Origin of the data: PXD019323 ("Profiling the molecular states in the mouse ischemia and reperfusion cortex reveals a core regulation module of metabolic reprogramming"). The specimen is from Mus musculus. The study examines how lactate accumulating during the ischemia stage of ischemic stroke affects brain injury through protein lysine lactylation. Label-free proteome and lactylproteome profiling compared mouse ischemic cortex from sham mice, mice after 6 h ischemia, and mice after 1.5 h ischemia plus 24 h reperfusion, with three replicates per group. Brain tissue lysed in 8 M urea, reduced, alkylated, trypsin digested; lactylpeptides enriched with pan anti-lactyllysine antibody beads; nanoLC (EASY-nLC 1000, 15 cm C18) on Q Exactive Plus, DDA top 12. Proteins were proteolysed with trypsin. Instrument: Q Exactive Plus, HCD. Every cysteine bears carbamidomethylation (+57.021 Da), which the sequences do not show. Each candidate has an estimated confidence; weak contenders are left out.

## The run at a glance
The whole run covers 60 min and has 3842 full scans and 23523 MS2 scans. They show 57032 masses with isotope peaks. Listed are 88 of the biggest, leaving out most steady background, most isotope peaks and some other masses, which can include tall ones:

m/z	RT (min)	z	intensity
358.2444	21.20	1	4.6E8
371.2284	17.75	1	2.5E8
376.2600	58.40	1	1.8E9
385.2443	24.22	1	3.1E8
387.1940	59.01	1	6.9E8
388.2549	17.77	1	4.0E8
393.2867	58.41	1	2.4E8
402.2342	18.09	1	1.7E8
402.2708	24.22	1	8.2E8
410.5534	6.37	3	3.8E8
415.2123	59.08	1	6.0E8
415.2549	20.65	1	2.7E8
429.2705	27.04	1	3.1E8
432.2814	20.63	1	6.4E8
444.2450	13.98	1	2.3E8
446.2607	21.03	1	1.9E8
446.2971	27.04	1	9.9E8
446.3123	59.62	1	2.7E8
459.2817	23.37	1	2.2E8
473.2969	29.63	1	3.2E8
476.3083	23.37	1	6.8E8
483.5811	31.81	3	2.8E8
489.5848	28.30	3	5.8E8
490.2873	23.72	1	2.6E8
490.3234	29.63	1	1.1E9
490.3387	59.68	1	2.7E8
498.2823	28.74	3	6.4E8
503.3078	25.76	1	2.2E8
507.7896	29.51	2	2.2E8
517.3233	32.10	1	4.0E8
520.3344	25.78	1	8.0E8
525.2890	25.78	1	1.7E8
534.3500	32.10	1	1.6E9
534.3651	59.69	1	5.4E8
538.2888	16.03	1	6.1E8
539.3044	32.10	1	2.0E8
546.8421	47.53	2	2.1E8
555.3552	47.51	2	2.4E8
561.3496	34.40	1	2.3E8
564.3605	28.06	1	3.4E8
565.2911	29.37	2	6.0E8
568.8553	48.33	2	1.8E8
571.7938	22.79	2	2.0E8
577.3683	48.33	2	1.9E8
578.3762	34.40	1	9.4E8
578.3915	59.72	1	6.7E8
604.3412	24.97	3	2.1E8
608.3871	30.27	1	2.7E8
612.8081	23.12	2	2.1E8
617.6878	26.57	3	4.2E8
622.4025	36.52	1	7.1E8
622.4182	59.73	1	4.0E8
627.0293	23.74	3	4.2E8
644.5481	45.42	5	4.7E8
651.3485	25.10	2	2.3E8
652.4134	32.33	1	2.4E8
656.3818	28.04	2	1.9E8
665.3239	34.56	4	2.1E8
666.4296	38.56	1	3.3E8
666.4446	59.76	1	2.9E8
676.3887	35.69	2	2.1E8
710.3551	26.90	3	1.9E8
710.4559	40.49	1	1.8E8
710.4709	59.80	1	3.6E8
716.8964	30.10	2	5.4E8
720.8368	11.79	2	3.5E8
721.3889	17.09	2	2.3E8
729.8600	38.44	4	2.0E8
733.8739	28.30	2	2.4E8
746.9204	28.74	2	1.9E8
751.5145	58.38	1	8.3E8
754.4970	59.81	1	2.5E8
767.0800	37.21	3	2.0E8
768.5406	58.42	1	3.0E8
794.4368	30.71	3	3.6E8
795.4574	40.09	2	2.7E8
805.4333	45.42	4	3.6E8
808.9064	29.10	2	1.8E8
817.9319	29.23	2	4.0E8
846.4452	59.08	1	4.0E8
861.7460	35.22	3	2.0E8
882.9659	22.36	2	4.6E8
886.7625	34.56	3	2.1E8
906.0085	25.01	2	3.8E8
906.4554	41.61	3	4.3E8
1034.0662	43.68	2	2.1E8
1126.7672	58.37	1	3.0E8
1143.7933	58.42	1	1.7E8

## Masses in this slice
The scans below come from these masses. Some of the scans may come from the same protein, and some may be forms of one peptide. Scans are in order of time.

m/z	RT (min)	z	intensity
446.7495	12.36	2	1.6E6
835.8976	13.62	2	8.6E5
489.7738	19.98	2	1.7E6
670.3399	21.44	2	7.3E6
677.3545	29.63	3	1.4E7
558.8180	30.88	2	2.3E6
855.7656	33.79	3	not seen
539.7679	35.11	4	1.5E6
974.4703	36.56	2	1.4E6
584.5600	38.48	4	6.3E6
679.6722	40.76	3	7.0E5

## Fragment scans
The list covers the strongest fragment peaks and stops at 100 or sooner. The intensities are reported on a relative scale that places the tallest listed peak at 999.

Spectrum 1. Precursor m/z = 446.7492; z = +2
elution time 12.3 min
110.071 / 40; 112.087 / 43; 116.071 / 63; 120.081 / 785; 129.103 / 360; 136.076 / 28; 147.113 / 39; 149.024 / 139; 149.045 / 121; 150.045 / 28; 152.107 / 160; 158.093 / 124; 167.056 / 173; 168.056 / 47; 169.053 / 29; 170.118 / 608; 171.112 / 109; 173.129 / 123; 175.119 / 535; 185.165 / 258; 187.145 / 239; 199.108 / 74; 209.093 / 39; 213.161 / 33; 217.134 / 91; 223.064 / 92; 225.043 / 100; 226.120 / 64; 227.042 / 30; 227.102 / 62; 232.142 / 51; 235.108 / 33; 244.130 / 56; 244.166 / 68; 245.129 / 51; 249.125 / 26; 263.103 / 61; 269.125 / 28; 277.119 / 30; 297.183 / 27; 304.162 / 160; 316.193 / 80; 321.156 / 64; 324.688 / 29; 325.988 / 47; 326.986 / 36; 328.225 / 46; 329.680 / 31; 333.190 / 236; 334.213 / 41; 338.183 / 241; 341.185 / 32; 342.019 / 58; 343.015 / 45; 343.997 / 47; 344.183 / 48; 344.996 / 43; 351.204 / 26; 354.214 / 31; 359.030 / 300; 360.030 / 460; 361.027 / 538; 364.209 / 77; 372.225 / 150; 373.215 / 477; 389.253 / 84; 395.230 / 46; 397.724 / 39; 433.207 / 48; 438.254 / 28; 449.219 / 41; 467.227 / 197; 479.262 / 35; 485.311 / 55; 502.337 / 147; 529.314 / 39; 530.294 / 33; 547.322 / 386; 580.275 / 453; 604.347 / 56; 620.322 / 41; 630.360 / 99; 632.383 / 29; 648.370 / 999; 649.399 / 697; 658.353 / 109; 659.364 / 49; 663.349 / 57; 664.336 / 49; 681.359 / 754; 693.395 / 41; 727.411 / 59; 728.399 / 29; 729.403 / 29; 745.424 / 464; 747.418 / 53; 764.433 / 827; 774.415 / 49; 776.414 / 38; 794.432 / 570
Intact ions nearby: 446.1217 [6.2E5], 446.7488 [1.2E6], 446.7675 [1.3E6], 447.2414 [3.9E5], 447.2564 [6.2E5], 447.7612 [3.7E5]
ID: FPTK[hydroxyisobutyryl]TGR (90%)
From: S-adenosylhomocysteine hydrolase-like protein 1 (Ahcyl1, Q80SW1)
Fragment matches: 112.087 -> imm. R-NH3; 120.081 -> imm. F; 158.093 -> y1-NH3; 175.119 -> y1; 217.134 -> a2; 232.142 -> y2; 245.129 -> b2; 324.688 -> y5++; 333.190 -> y3; 364.209 -> y6-H2O++; 373.215 -> y6++; 529.314 -> y4-H2O; 530.294 -> y4-NH3; 547.322 -> y4; 630.360 -> y5-H2O; 648.370 -> y5; 727.411 -> y6-H2O; 728.399 -> y6-NH3; 745.424 -> y6

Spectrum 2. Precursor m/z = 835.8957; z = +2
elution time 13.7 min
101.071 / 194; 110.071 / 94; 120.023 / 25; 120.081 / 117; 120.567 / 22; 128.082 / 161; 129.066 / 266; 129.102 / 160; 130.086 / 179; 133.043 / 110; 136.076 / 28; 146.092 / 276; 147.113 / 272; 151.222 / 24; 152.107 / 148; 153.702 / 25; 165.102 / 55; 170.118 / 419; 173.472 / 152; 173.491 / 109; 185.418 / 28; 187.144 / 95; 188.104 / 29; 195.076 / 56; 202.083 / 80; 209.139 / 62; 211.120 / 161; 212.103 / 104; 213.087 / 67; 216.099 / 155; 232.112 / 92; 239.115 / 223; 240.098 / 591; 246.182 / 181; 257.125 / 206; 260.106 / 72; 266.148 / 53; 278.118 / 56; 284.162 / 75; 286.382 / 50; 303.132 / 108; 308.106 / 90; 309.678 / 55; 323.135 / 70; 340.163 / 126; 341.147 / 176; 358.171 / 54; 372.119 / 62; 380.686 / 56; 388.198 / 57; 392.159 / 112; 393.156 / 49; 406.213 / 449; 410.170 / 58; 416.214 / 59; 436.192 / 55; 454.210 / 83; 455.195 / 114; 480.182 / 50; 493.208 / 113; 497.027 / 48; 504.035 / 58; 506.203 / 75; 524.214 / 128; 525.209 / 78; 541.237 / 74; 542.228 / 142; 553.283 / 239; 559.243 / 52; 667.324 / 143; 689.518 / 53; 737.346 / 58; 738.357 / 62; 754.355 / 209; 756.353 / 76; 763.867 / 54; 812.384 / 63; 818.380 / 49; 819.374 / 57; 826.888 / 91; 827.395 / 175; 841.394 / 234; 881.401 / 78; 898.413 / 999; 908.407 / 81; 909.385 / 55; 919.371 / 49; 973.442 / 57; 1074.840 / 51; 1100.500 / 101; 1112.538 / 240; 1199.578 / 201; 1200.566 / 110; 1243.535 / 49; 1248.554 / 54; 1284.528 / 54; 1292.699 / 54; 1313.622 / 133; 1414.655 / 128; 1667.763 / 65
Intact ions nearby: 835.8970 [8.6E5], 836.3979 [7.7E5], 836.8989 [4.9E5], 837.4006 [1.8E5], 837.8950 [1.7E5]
ID: QQTNSK[hydroxyisobutyryl]GSSNFCVK (90%)
From: S-adenosylhomocysteine hydrolase-like protein 1 (Ahcyl1, Q80SW1)
Fragment matches: 101.071 -> a1; 120.081 -> imm. F; 129.102 -> y1-H2O; 130.086 -> y1-NH3; 133.043 -> imm. C(cam); 147.113 -> y1; 188.104 -> int(TN-CO); 202.083 -> int(NS); 216.099 -> int(TN); 232.112 -> int(CV-CO); 239.115 -> b2-H2O; 240.098 -> b2-NH3; 246.182 -> y2; 257.125 -> b2; 260.106 -> int(CV); 303.132 -> int(TNS); 308.106 -> int(FC); 340.163 -> b3-H2O; 341.147 -> b3-NH3; 358.171 -> b3; 406.213 -> y3; 416.214 -> int(NSK[hydroxyisobutyryl]); 454.210 -> b4-H2O; 455.195 -> b4-NH3; 541.237 -> b5-H2O; 542.228 -> b5-NH3; 553.283 -> y4; 559.243 -> b5; 667.324 -> y5; 754.355 -> y6; 756.353 -> b6-NH3; 812.384 -> b7-H2O; 826.888 -> prec-H2O++; 827.395 -> prec-NH3++; 841.394 -> y7; 898.413 -> y8; 1100.500 -> b10-H2O; 1112.538 -> y9; 1199.578 -> y10; 1248.554 -> b11-NH3; 1313.622 -> y11; 1414.655 -> y12

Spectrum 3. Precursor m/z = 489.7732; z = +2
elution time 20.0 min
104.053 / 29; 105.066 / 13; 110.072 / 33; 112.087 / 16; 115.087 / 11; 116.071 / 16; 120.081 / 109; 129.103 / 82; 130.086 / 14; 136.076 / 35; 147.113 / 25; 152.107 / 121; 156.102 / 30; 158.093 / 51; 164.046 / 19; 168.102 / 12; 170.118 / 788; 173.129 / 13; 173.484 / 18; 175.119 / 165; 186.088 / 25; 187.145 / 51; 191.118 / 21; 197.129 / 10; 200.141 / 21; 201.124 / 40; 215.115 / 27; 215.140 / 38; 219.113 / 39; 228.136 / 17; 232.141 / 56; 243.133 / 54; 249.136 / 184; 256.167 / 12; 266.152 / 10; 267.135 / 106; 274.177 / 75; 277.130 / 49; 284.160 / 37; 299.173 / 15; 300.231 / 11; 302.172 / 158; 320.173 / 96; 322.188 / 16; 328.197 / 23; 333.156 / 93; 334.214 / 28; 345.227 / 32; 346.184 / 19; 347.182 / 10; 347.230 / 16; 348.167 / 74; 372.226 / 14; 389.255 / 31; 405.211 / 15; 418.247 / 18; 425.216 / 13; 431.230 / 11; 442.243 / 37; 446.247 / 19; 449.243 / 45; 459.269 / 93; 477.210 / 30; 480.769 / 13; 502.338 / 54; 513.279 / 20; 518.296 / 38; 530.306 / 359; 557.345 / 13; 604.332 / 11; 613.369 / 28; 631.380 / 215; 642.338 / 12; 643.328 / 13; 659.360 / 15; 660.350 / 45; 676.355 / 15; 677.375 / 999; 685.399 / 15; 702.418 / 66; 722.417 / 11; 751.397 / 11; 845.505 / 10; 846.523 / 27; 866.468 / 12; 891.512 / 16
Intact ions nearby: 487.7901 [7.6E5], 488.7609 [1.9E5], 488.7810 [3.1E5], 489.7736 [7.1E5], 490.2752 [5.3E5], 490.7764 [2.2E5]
ID: SK[hydroxyisobutyryl]FANLGR (90%)
From: Phosphatase and actin regulator 1 (Phactr1, Q2M3X8)
Fragment matches: 112.087 -> imm. R-NH3; 120.081 -> imm. F; 158.093 -> y1-NH3; 175.119 -> y1; 186.088 -> int(AN); 191.118 -> int(FA-CO); 200.141 -> int(NL-CO); 215.115 -> y2-NH3; 219.113 -> int(FA); 228.136 -> int(NL); 232.141 -> y2; 274.177 -> a2; 284.160 -> b2-H2O; 299.173 -> int(ANL); 302.172 -> b2; 328.197 -> y3-NH3; 333.156 -> int(FAN); 345.227 -> y3; 431.230 -> b3-H2O; 442.243 -> y4-NH3; 449.243 -> b3; 459.269 -> y4; 480.769 -> prec-H2O++; 513.279 -> y5-NH3; 530.306 -> y5; 660.350 -> y6-NH3; 677.375 -> y6; 891.512 -> y7

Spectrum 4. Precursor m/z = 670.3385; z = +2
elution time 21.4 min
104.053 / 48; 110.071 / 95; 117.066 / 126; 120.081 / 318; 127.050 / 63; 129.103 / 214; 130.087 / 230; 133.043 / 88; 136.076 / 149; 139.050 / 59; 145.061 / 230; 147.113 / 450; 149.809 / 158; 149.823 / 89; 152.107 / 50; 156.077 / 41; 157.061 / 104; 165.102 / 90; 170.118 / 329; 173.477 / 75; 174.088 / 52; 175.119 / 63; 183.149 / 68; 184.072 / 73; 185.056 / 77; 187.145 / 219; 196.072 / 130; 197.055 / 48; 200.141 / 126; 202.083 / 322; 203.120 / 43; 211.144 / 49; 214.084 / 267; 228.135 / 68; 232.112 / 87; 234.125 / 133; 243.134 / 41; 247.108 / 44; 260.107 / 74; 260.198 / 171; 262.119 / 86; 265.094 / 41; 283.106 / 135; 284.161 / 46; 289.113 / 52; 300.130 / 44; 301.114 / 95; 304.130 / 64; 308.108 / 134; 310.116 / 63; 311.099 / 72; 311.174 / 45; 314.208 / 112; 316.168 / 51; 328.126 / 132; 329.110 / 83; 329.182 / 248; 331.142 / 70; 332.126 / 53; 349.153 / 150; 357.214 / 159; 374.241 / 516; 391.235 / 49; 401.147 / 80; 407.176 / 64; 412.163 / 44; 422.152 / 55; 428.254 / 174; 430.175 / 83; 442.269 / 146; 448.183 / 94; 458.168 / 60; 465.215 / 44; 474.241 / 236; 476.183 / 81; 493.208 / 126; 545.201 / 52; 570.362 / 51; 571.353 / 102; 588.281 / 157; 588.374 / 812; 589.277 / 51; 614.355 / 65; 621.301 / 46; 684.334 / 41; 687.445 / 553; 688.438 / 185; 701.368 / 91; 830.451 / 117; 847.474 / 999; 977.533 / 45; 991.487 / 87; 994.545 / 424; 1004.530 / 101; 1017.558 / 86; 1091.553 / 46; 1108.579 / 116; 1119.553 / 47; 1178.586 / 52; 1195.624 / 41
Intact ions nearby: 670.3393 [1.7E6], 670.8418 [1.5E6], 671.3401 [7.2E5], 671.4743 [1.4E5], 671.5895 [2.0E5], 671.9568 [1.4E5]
ID: GSSNFCVK[hydroxyisobutyryl]NIK (90%)
From: S-adenosylhomocysteine hydrolase-like protein 1 (Ahcyl1, Q80SW1)
Fragment matches: 117.066 -> a2; 120.081 -> imm. F; 127.050 -> b2-H2O; 129.103 -> y1-H2O; 130.087 -> y1-NH3; 133.043 -> imm. C(cam); 145.061 -> b2; 147.113 -> y1; 174.088 -> int(SN-CO); 184.072 -> int(SN-H2O); 200.141 -> int(NI-CO); 202.083 -> int(SN); 214.084 -> b3-H2O; 228.135 -> int(NI); 232.112 -> int(CV-CO); 234.125 -> int(NF-CO); 260.107 -> int(CV); 260.198 -> y2; 262.119 -> int(NF); 289.113 -> int(SSN); 308.108 -> int(FC); 314.208 -> int(VK[hydroxyisobutyryl]); 328.126 -> b4-H2O; 329.110 -> b4-NH3; 329.182 -> int(K[hydroxyisobutyryl]N); 331.142 -> int(SNF-H2O); 349.153 -> int(SNF); 357.214 -> y3-NH3; 374.241 -> y3; 407.176 -> int(FCV); 422.152 -> int(NFC); 428.254 -> int(VK[hydroxyisobutyryl]N); 442.269 -> int(K[hydroxyisobutyryl]NI); 474.241 -> int(CVK[hydroxyisobutyryl]); 476.183 -> b5-NH3; 493.208 -> b5; 570.362 -> y4-H2O; 571.353 -> y4-NH3; 588.281 -> b10-H2O++; 588.374 -> y4; 687.445 -> y5; 830.451 -> y6-NH3; 847.474 -> y6; 994.545 -> y7; 1091.553 -> y8-NH3; 1108.579 -> y8; 1178.586 -> y9-NH3; 1195.624 -> y9

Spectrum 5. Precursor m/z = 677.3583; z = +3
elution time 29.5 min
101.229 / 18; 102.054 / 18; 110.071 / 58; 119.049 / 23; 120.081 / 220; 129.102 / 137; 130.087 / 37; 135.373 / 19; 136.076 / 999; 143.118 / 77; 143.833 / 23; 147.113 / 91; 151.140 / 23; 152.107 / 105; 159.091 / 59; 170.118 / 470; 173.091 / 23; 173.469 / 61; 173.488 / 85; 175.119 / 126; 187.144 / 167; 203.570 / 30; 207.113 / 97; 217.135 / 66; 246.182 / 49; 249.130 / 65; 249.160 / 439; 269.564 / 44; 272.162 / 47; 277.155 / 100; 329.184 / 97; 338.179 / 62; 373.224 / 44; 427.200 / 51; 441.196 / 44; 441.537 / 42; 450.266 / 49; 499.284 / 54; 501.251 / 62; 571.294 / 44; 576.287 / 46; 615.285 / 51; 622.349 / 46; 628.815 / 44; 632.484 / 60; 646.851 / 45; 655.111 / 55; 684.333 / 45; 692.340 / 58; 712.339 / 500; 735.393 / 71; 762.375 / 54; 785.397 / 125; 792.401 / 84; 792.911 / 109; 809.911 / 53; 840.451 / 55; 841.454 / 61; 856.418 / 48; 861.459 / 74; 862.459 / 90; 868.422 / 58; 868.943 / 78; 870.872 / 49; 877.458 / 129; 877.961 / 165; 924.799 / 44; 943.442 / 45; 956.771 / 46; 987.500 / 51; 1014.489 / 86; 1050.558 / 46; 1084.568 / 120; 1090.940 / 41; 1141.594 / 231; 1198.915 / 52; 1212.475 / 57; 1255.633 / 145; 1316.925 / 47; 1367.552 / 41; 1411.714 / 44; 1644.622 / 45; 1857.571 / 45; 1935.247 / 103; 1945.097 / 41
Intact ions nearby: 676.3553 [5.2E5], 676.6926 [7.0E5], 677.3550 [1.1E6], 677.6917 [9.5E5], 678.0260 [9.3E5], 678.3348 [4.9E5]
ID: YLGLNK[hydroxyisobutyryl]NGPFKPNYYR (90%)
From: S-adenosylhomocysteine hydrolase-like protein 1 (Ahcyl1, Q80SW1) (or a close relative)
Fragment matches: 120.081 -> imm. F; 136.076 -> imm. Y; 175.119 -> y1; 249.160 -> a2; 277.155 -> b2; 329.184 -> int(NK[hydroxyisobutyryl]); 338.179 -> y2; 373.224 -> int(PFK); 499.284 -> int(GLNK[hydroxyisobutyryl]); 501.251 -> y3; 571.294 -> y9++; 615.285 -> y4; 712.339 -> y5; 735.393 -> y11++; 792.401 -> y12++; 840.451 -> y6; 868.943 -> y14-NH3++; 877.458 -> y14++; 877.961 -> y14++ isotope; 987.500 -> y7; 1084.568 -> y8; 1141.594 -> y9; 1255.633 -> y10

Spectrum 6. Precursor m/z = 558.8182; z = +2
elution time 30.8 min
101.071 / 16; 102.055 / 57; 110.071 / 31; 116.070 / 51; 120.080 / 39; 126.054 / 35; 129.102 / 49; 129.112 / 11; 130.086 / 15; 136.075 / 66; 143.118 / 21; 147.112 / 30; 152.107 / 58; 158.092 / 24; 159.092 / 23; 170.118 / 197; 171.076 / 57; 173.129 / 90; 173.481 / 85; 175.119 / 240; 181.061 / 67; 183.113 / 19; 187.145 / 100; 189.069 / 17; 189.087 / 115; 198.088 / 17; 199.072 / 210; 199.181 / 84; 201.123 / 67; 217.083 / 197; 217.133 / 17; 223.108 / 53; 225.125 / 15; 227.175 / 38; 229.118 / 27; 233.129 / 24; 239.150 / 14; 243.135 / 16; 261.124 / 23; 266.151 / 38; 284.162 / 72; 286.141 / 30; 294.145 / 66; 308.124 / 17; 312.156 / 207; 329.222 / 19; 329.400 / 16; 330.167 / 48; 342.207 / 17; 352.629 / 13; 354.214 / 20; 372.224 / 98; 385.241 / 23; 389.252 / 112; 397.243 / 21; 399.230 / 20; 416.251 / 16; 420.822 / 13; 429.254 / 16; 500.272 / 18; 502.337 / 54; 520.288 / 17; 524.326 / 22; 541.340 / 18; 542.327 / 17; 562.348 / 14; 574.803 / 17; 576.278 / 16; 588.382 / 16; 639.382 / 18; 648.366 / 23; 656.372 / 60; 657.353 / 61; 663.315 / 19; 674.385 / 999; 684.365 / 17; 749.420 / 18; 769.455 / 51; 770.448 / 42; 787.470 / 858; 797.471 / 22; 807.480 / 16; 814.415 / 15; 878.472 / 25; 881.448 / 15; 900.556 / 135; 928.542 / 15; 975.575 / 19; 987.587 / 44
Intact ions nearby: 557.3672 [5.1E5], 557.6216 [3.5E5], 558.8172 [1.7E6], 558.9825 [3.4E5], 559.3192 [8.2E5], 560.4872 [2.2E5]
ID: ESILDGLK[hydroxyisobutyryl]R (75%) or ESLIDGIK[hydroxyisobutyryl]R (15%)
From: S-adenosylhomocysteine hydrolase-like protein 1 (Ahcyl1, Q80SW1) (or a close relative)
Fragment matches (first sequence): 102.055 -> a1; 158.092 -> y1-NH3; 173.129 -> int(SI-CO); 175.119 -> y1; 183.113 -> int(SI-H2O); 189.087 -> a2; 199.072 -> b2-H2O; 199.181 -> int(IL-CO); 201.123 -> int(SI); 217.083 -> b2; 227.175 -> int(IL); 229.118 -> int(LD); 286.141 -> int(LDG); 312.156 -> b3-H2O; 330.167 -> b3; 372.224 -> y2-NH3; 389.252 -> y2; 500.272 -> int(DGLK[hydroxyisobutyryl]); 502.337 -> y3; 542.327 -> y4-NH3; 656.372 -> y5-H2O; 657.353 -> y5-NH3; 674.385 -> y5; 769.455 -> y6-H2O; 770.448 -> y6-NH3; 787.470 -> y6; 900.556 -> y7; 987.587 -> y8

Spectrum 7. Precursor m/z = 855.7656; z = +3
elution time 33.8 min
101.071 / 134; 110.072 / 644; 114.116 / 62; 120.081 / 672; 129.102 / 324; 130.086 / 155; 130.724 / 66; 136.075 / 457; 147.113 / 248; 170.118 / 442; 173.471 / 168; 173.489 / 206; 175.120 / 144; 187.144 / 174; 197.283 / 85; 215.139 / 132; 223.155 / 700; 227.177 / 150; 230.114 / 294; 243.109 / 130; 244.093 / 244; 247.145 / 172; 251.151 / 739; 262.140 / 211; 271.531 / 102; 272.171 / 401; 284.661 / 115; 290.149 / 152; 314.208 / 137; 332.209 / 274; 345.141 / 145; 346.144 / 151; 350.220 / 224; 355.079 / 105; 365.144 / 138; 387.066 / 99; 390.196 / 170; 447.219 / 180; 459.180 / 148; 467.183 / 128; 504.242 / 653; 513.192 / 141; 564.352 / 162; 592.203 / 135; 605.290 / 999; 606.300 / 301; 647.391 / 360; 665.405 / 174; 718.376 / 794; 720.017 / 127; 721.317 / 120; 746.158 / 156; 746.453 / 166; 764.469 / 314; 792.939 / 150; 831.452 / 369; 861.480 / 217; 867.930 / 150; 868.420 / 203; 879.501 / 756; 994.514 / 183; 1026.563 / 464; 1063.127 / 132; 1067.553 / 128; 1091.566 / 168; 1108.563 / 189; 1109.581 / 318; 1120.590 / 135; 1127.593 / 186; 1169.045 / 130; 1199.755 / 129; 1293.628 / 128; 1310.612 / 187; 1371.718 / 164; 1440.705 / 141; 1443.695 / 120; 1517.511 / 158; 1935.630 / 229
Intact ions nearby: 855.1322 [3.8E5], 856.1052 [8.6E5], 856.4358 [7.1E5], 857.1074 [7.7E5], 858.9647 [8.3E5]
ID: HIVK[hydroxyisobutyryl]TVDFTQDSNYLLTGGQDK (90%)
From: Serine-threonine kinase receptor-associated protein (Strap, Q9Z1Z2)
Fragment matches: 101.071 -> imm. Q; 110.072 -> imm. H; 120.081 -> imm. F; 129.102 -> y1-H2O; 130.086 -> y1-NH3; 136.075 -> imm. Y; 147.113 -> y1; 187.144 -> int(LT-CO); 215.139 -> int(LT); 223.155 -> a2; 227.177 -> int(LL); 230.114 -> int(TQ); 243.109 -> int(GGQ); 244.093 -> int(QD); 251.151 -> b2; 262.140 -> y2; 314.208 -> int(VK[hydroxyisobutyryl]); 332.209 -> b3-H2O; 345.141 -> int(TQD); 350.220 -> b3; 365.144 -> int(SNY); 390.196 -> y3; 447.219 -> y4; 504.242 -> y5; 564.352 -> b4; 605.290 -> y6; 647.391 -> b5-H2O; 665.405 -> b5; 718.376 -> y7; 746.453 -> b6-H2O; 764.469 -> b6; 831.452 -> y8; 861.480 -> b7-H2O; 867.930 -> b14++; 879.501 -> b7; 994.514 -> y9; 1026.563 -> b8; 1108.563 -> y10; 1109.581 -> b9-H2O; 1127.593 -> b9; 1310.612 -> y12; 1440.705 -> b12-NH3

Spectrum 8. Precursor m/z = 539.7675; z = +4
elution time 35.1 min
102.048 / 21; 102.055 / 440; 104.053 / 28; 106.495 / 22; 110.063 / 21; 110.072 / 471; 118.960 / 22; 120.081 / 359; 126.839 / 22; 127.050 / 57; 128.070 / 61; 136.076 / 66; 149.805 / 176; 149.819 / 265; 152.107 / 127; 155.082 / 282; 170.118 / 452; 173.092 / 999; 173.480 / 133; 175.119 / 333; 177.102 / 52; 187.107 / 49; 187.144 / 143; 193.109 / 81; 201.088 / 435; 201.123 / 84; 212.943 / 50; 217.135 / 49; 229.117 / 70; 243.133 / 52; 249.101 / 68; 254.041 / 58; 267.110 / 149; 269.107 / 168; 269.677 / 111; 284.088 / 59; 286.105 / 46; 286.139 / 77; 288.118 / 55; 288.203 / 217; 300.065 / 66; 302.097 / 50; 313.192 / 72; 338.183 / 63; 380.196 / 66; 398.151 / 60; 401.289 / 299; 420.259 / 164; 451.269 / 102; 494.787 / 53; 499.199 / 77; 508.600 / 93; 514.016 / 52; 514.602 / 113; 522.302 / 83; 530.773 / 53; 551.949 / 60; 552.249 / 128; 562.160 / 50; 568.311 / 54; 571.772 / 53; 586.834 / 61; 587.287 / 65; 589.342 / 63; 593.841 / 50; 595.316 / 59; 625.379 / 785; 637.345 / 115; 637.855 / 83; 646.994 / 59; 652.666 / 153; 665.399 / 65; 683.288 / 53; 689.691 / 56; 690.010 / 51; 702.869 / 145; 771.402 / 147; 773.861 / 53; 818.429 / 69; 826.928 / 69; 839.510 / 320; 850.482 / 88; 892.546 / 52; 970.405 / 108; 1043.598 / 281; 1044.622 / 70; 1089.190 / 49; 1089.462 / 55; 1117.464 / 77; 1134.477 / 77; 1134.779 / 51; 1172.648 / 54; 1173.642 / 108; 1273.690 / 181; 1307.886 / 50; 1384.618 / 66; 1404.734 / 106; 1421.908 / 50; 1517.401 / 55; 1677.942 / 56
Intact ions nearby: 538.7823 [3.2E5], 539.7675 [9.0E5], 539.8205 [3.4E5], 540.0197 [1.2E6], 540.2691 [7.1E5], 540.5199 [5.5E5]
ID: AEGDIEHMTEGFK[hydroxyisobutyryl]SHLIR (90%)
From: Ataxin-10 (Atxn10, P28658)
Fragment matches: 102.055 -> imm. E; 104.053 -> imm. M; 110.072 -> imm. H; 120.081 -> imm. F; 173.092 -> a2; 175.119 -> y1; 201.088 -> b2; 201.123 -> int(DI-CO); 229.117 -> int(DI); 243.133 -> int(IE); 249.101 -> int(EH-H2O); 267.110 -> int(EH); 269.107 -> int(HM); 269.677 -> y4++; 284.088 -> int(EGD-H2O); 286.139 -> int(GDI); 288.118 -> int(TEG); 288.203 -> y2; 302.097 -> int(EGD); 313.192 -> y5++; 338.183 -> int(SHL); 380.196 -> int(IEH); 398.151 -> int(EHM); 401.289 -> y3; 420.259 -> y6++; 451.269 -> int(SHLI); 499.199 -> int(EHMT); 514.602 -> y12+++; 522.302 -> y8++; 595.316 -> y14+++; 625.379 -> y5; 637.345 -> y10++; 652.666 -> y16+++; 702.869 -> y11++; 771.402 -> y12++; 839.510 -> y6; 1043.598 -> y8; 1172.648 -> y9; 1273.690 -> y10; 1404.734 -> y11

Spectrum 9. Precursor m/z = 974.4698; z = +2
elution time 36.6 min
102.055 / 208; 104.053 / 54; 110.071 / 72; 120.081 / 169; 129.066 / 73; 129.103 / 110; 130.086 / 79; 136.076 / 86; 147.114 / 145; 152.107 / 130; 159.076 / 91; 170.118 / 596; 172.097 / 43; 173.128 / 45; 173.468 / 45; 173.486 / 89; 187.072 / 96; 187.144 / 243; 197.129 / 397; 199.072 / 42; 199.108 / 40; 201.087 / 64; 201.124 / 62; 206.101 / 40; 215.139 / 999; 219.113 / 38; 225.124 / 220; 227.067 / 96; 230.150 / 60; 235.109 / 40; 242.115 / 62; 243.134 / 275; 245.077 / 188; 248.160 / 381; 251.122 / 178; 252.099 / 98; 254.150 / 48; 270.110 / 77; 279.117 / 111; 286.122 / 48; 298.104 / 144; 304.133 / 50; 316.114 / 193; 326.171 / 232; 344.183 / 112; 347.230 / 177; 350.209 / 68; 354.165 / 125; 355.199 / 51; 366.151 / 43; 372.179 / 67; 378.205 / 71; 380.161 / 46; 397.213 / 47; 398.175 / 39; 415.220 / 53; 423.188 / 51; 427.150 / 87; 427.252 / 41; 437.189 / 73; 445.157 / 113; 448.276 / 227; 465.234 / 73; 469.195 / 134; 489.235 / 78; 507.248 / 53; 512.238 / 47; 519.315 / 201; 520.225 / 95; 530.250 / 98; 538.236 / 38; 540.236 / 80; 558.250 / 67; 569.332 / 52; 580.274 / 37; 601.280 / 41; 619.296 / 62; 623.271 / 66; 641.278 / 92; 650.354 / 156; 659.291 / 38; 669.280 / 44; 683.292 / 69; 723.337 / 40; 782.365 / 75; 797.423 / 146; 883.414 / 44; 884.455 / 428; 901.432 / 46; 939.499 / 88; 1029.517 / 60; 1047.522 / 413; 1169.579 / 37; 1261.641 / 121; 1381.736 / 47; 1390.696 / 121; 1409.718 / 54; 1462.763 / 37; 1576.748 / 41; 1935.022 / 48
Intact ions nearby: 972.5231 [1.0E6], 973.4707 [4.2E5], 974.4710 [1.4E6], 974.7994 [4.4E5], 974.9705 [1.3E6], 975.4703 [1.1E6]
ID: EIEDAEK[hydroxyisobutyryl]YSFMATVTK (90%)
From: S-adenosylhomocysteine hydrolase-like protein 1 (Ahcyl1, Q80SW1)
Fragment matches: 102.055 -> a1; 104.053 -> imm. M; 120.081 -> imm. F; 129.103 -> y1-H2O; 130.086 -> y1-NH3; 136.076 -> imm. Y; 147.114 -> y1; 159.076 -> int(DA-CO); 173.128 -> int(TV-CO); 187.072 -> int(DA); 201.087 -> int(AE); 201.124 -> int(TV); 215.139 -> a2; 225.124 -> b2-H2O; 227.067 -> int(ED-H2O); 230.150 -> y2-H2O; 235.109 -> int(SF); 243.134 -> b2; 245.077 -> int(ED); 248.160 -> y2; 251.122 -> int(FM-CO); 279.117 -> int(FM); 286.122 -> int(MAT-H2O); 298.104 -> int(EDA-H2O); 304.133 -> int(MAT); 316.114 -> int(EDA); 344.183 -> a3; 347.230 -> y3; 350.209 -> int(K[hydroxyisobutyryl]Y-CO); 354.165 -> b3-H2O; 366.151 -> int(SFM); 372.179 -> b3; 378.205 -> int(K[hydroxyisobutyryl]Y); 380.161 -> int(YSF-H2O); 398.175 -> int(YSF); 415.220 -> int(AEK[hydroxyisobutyryl]); 437.189 -> int(SFMA); 445.157 -> int(EDAE); 448.276 -> y4; 465.234 -> int(K[hydroxyisobutyryl]YS); 469.195 -> b4-H2O; 489.235 -> int(EK[hydroxyisobutyryl]Y-H2O); 507.248 -> int(EK[hydroxyisobutyryl]Y); 519.315 -> y5; 530.250 -> int(DAEK[hydroxyisobutyryl]); 540.236 -> b5-H2O; 641.278 -> b10-NH3++; 650.354 -> y6; 669.280 -> b6-H2O; 797.423 -> y7; 883.414 -> b7-H2O; 884.455 -> y8; 1029.517 -> y9-H2O; 1047.522 -> y9; 1261.641 -> y10; 1390.696 -> y11; 1576.748 -> y13

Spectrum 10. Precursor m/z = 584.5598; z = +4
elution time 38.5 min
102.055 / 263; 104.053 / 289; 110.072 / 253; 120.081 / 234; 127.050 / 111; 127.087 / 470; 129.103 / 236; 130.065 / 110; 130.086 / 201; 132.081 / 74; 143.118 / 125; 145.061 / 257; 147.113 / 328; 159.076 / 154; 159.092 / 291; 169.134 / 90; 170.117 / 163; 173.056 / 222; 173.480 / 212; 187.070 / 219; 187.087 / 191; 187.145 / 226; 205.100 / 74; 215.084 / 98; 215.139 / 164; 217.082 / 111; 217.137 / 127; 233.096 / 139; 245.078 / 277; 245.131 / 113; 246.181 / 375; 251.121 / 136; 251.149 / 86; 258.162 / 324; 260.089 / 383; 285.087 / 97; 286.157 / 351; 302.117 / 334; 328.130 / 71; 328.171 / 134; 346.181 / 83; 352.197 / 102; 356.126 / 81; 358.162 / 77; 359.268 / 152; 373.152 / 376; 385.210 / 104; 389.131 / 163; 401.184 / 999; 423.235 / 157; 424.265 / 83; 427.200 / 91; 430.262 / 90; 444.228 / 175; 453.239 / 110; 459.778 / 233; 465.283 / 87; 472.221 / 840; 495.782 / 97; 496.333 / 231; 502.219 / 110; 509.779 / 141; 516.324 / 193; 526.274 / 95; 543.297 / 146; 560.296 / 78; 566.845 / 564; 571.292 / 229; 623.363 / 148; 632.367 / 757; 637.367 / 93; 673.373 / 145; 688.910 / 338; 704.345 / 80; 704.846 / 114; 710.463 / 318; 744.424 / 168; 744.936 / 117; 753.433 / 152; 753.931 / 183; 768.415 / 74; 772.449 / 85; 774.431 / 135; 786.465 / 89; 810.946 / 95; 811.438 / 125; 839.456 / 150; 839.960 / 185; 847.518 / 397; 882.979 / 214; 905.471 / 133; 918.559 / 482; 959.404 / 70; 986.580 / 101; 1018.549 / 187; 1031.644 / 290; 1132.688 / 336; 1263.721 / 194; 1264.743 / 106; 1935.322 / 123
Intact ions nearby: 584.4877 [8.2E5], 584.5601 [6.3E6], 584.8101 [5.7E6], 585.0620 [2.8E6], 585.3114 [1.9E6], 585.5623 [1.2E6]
ID: VWDAVSGDELMTLAHK[hydroxyisobutyryl]HIVK (90%)
From: Serine-threonine kinase receptor-associated protein (Strap, Q9Z1Z2)
Fragment matches: 102.055 -> imm. E; 104.053 -> imm. M; 110.072 -> imm. H; 127.050 -> int(SG-H2O); 129.103 -> y1-H2O; 130.086 -> y1-NH3; 145.061 -> int(SG); 147.113 -> y1; 159.076 -> int(DA-CO); 159.092 -> imm. W; 173.056 -> int(GD); 187.070 -> int(DA); 187.145 -> int(TL-CO); 205.100 -> int(MT-CO); 215.084 -> int(MT-H2O); 215.139 -> int(TL); 217.082 -> int(DE-CO); 217.137 -> int(LM-CO); 233.096 -> int(MT); 245.078 -> int(DE); 245.131 -> int(LM); 246.181 -> y2; 251.149 -> int(HI); 258.162 -> a2; 260.089 -> int(SGD); 286.157 -> b2; 302.117 -> int(WD); 328.171 -> int(LMT-H2O); 346.181 -> int(LMT); 352.197 -> int(HK[hydroxyisobutyryl]); 358.162 -> int(DEL); 359.268 -> y3; 373.152 -> int(WDA); 389.131 -> int(SGDE); 401.184 -> b3; 423.235 -> int(AHK[hydroxyisobutyryl]); 424.265 -> y6++; 444.228 -> a4; 459.778 -> y7++; 465.283 -> int(K[hydroxyisobutyryl]HI); 472.221 -> b4; 496.333 -> y4; 516.324 -> y8++; 543.297 -> a5; 560.296 -> int(AHK[hydroxyisobutyryl]H); 566.845 -> y9++; 571.292 -> b5; 623.363 -> y10-H2O++; 632.367 -> y10++; 688.910 -> y11++; 710.463 -> y5; 744.424 -> y12-H2O++; 753.433 -> y12++; 753.931 -> y12++ isotope; 810.946 -> y13++; 839.456 -> y14++; 839.960 -> y14++ isotope; 847.518 -> y6; 882.979 -> y15++; 918.559 -> y7; 959.404 -> b9; 1031.644 -> y8; 1132.688 -> y9; 1263.721 -> y10

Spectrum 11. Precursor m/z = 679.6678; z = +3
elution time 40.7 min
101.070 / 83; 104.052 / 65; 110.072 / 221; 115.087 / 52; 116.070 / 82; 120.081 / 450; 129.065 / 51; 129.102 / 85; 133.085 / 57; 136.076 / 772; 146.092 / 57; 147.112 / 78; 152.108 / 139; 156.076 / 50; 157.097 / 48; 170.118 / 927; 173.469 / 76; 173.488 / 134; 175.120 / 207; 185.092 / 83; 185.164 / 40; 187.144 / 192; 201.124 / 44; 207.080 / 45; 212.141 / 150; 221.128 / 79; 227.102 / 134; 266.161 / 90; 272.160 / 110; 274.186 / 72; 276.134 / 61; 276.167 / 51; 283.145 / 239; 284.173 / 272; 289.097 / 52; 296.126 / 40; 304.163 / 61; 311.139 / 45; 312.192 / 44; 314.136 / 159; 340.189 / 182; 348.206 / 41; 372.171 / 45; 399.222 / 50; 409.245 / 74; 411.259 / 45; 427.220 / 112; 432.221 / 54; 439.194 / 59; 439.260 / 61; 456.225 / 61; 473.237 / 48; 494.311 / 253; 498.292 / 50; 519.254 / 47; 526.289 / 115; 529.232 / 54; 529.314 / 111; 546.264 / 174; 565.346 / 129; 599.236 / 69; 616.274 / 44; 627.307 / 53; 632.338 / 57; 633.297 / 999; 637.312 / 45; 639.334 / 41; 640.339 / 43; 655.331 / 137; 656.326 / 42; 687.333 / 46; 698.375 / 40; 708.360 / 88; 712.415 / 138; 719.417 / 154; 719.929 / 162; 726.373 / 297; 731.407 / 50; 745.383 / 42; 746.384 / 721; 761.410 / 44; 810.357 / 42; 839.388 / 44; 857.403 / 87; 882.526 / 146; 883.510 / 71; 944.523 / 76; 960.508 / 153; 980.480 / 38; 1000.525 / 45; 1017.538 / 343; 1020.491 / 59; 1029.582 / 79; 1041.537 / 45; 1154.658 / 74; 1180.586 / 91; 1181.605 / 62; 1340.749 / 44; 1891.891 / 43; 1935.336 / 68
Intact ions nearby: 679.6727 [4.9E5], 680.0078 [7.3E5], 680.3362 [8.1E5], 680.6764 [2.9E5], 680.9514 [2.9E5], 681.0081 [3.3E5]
ID: SPELVEAMYGK[hydroxyisobutyryl]LSNQER (90%)
From: Ataxin-10 (Atxn10, P28658)
Fragment matches: 101.070 -> imm. Q; 104.052 -> imm. M; 136.076 -> imm. Y; 157.097 -> a2; 175.120 -> y1; 185.092 -> b2; 201.124 -> int(LS); 227.102 -> int(PE); 272.160 -> int(GK[hydroxyisobutyryl]); 296.126 -> b3-H2O; 304.163 -> y2; 314.136 -> b3; 340.189 -> int(PEL); 427.220 -> b4; 432.221 -> y3; 439.260 -> int(PELV); 498.292 -> a5; 526.289 -> b5; 529.232 -> y4-NH3; 546.264 -> y4; 616.274 -> y5-NH3; 633.297 -> y5; 637.312 -> b6-H2O; 639.334 -> int(PELVEA); 655.331 -> b6; 656.326 -> y10++; 698.375 -> a7; 708.360 -> b7-H2O; 726.373 -> b7; 746.384 -> y6; 839.388 -> b8-H2O; 857.403 -> b8; 960.508 -> y7; 1017.538 -> y8; 1180.586 -> y9

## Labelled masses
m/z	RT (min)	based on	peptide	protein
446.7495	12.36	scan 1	FPTK[hydroxyisobutyryl]TGR	Ahcyl1
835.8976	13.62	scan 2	QQTNSK[hydroxyisobutyryl]GSSNFCVK	Ahcyl1
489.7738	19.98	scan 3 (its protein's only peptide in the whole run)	SK[hydroxyisobutyryl]FANLGR	Phactr1 (rests on one peptide)
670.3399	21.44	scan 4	GSSNFCVK[hydroxyisobutyryl]NIK	Ahcyl1
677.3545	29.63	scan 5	YLGLNK[hydroxyisobutyryl]NGPFKPNYYR	Ahcyl1 (or a close relative)
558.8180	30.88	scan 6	ESILDGLK[hydroxyisobutyryl]R (I or L uncertain)	Ahcyl1 (or a close relative)
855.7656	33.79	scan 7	HIVK[hydroxyisobutyryl]TVDFTQDSNYLLTGGQDK	Strap
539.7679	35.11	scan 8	AEGDIEHMTEGFK[hydroxyisobutyryl]SHLIR	Atxn10
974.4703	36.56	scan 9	EIEDAEK[hydroxyisobutyryl]YSFMATVTK	Ahcyl1
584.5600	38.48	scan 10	VWDAVSGDELMTLAHK[hydroxyisobutyryl]HIVK	Strap
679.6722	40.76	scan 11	SPELVEAMYGK[hydroxyisobutyryl]LSNQER	Atxn10

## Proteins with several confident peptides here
- Scans 1, 2, 4, 5, 6 and 9: 6 peptides of S-adenosylhomocysteine hydrolase-like protein 1 (Ahcyl1, Q80SW1). These scans cover residues 21-36, 54-60, 95-111, 295-303 and 514-529 of its 530 residues. 2 of the peptides could also come from a close relative.
- Scans 7 and 10: 2 peptides of Serine-threonine kinase receptor-associated protein (Strap, Q9Z1Z2). These scans cover residues 85-122 of its 350 residues.
- Scans 8 and 11: 2 peptides of Ataxin-10 (Atxn10, P28658). These scans cover residues 227-243 and 359-376 of its 475 residues.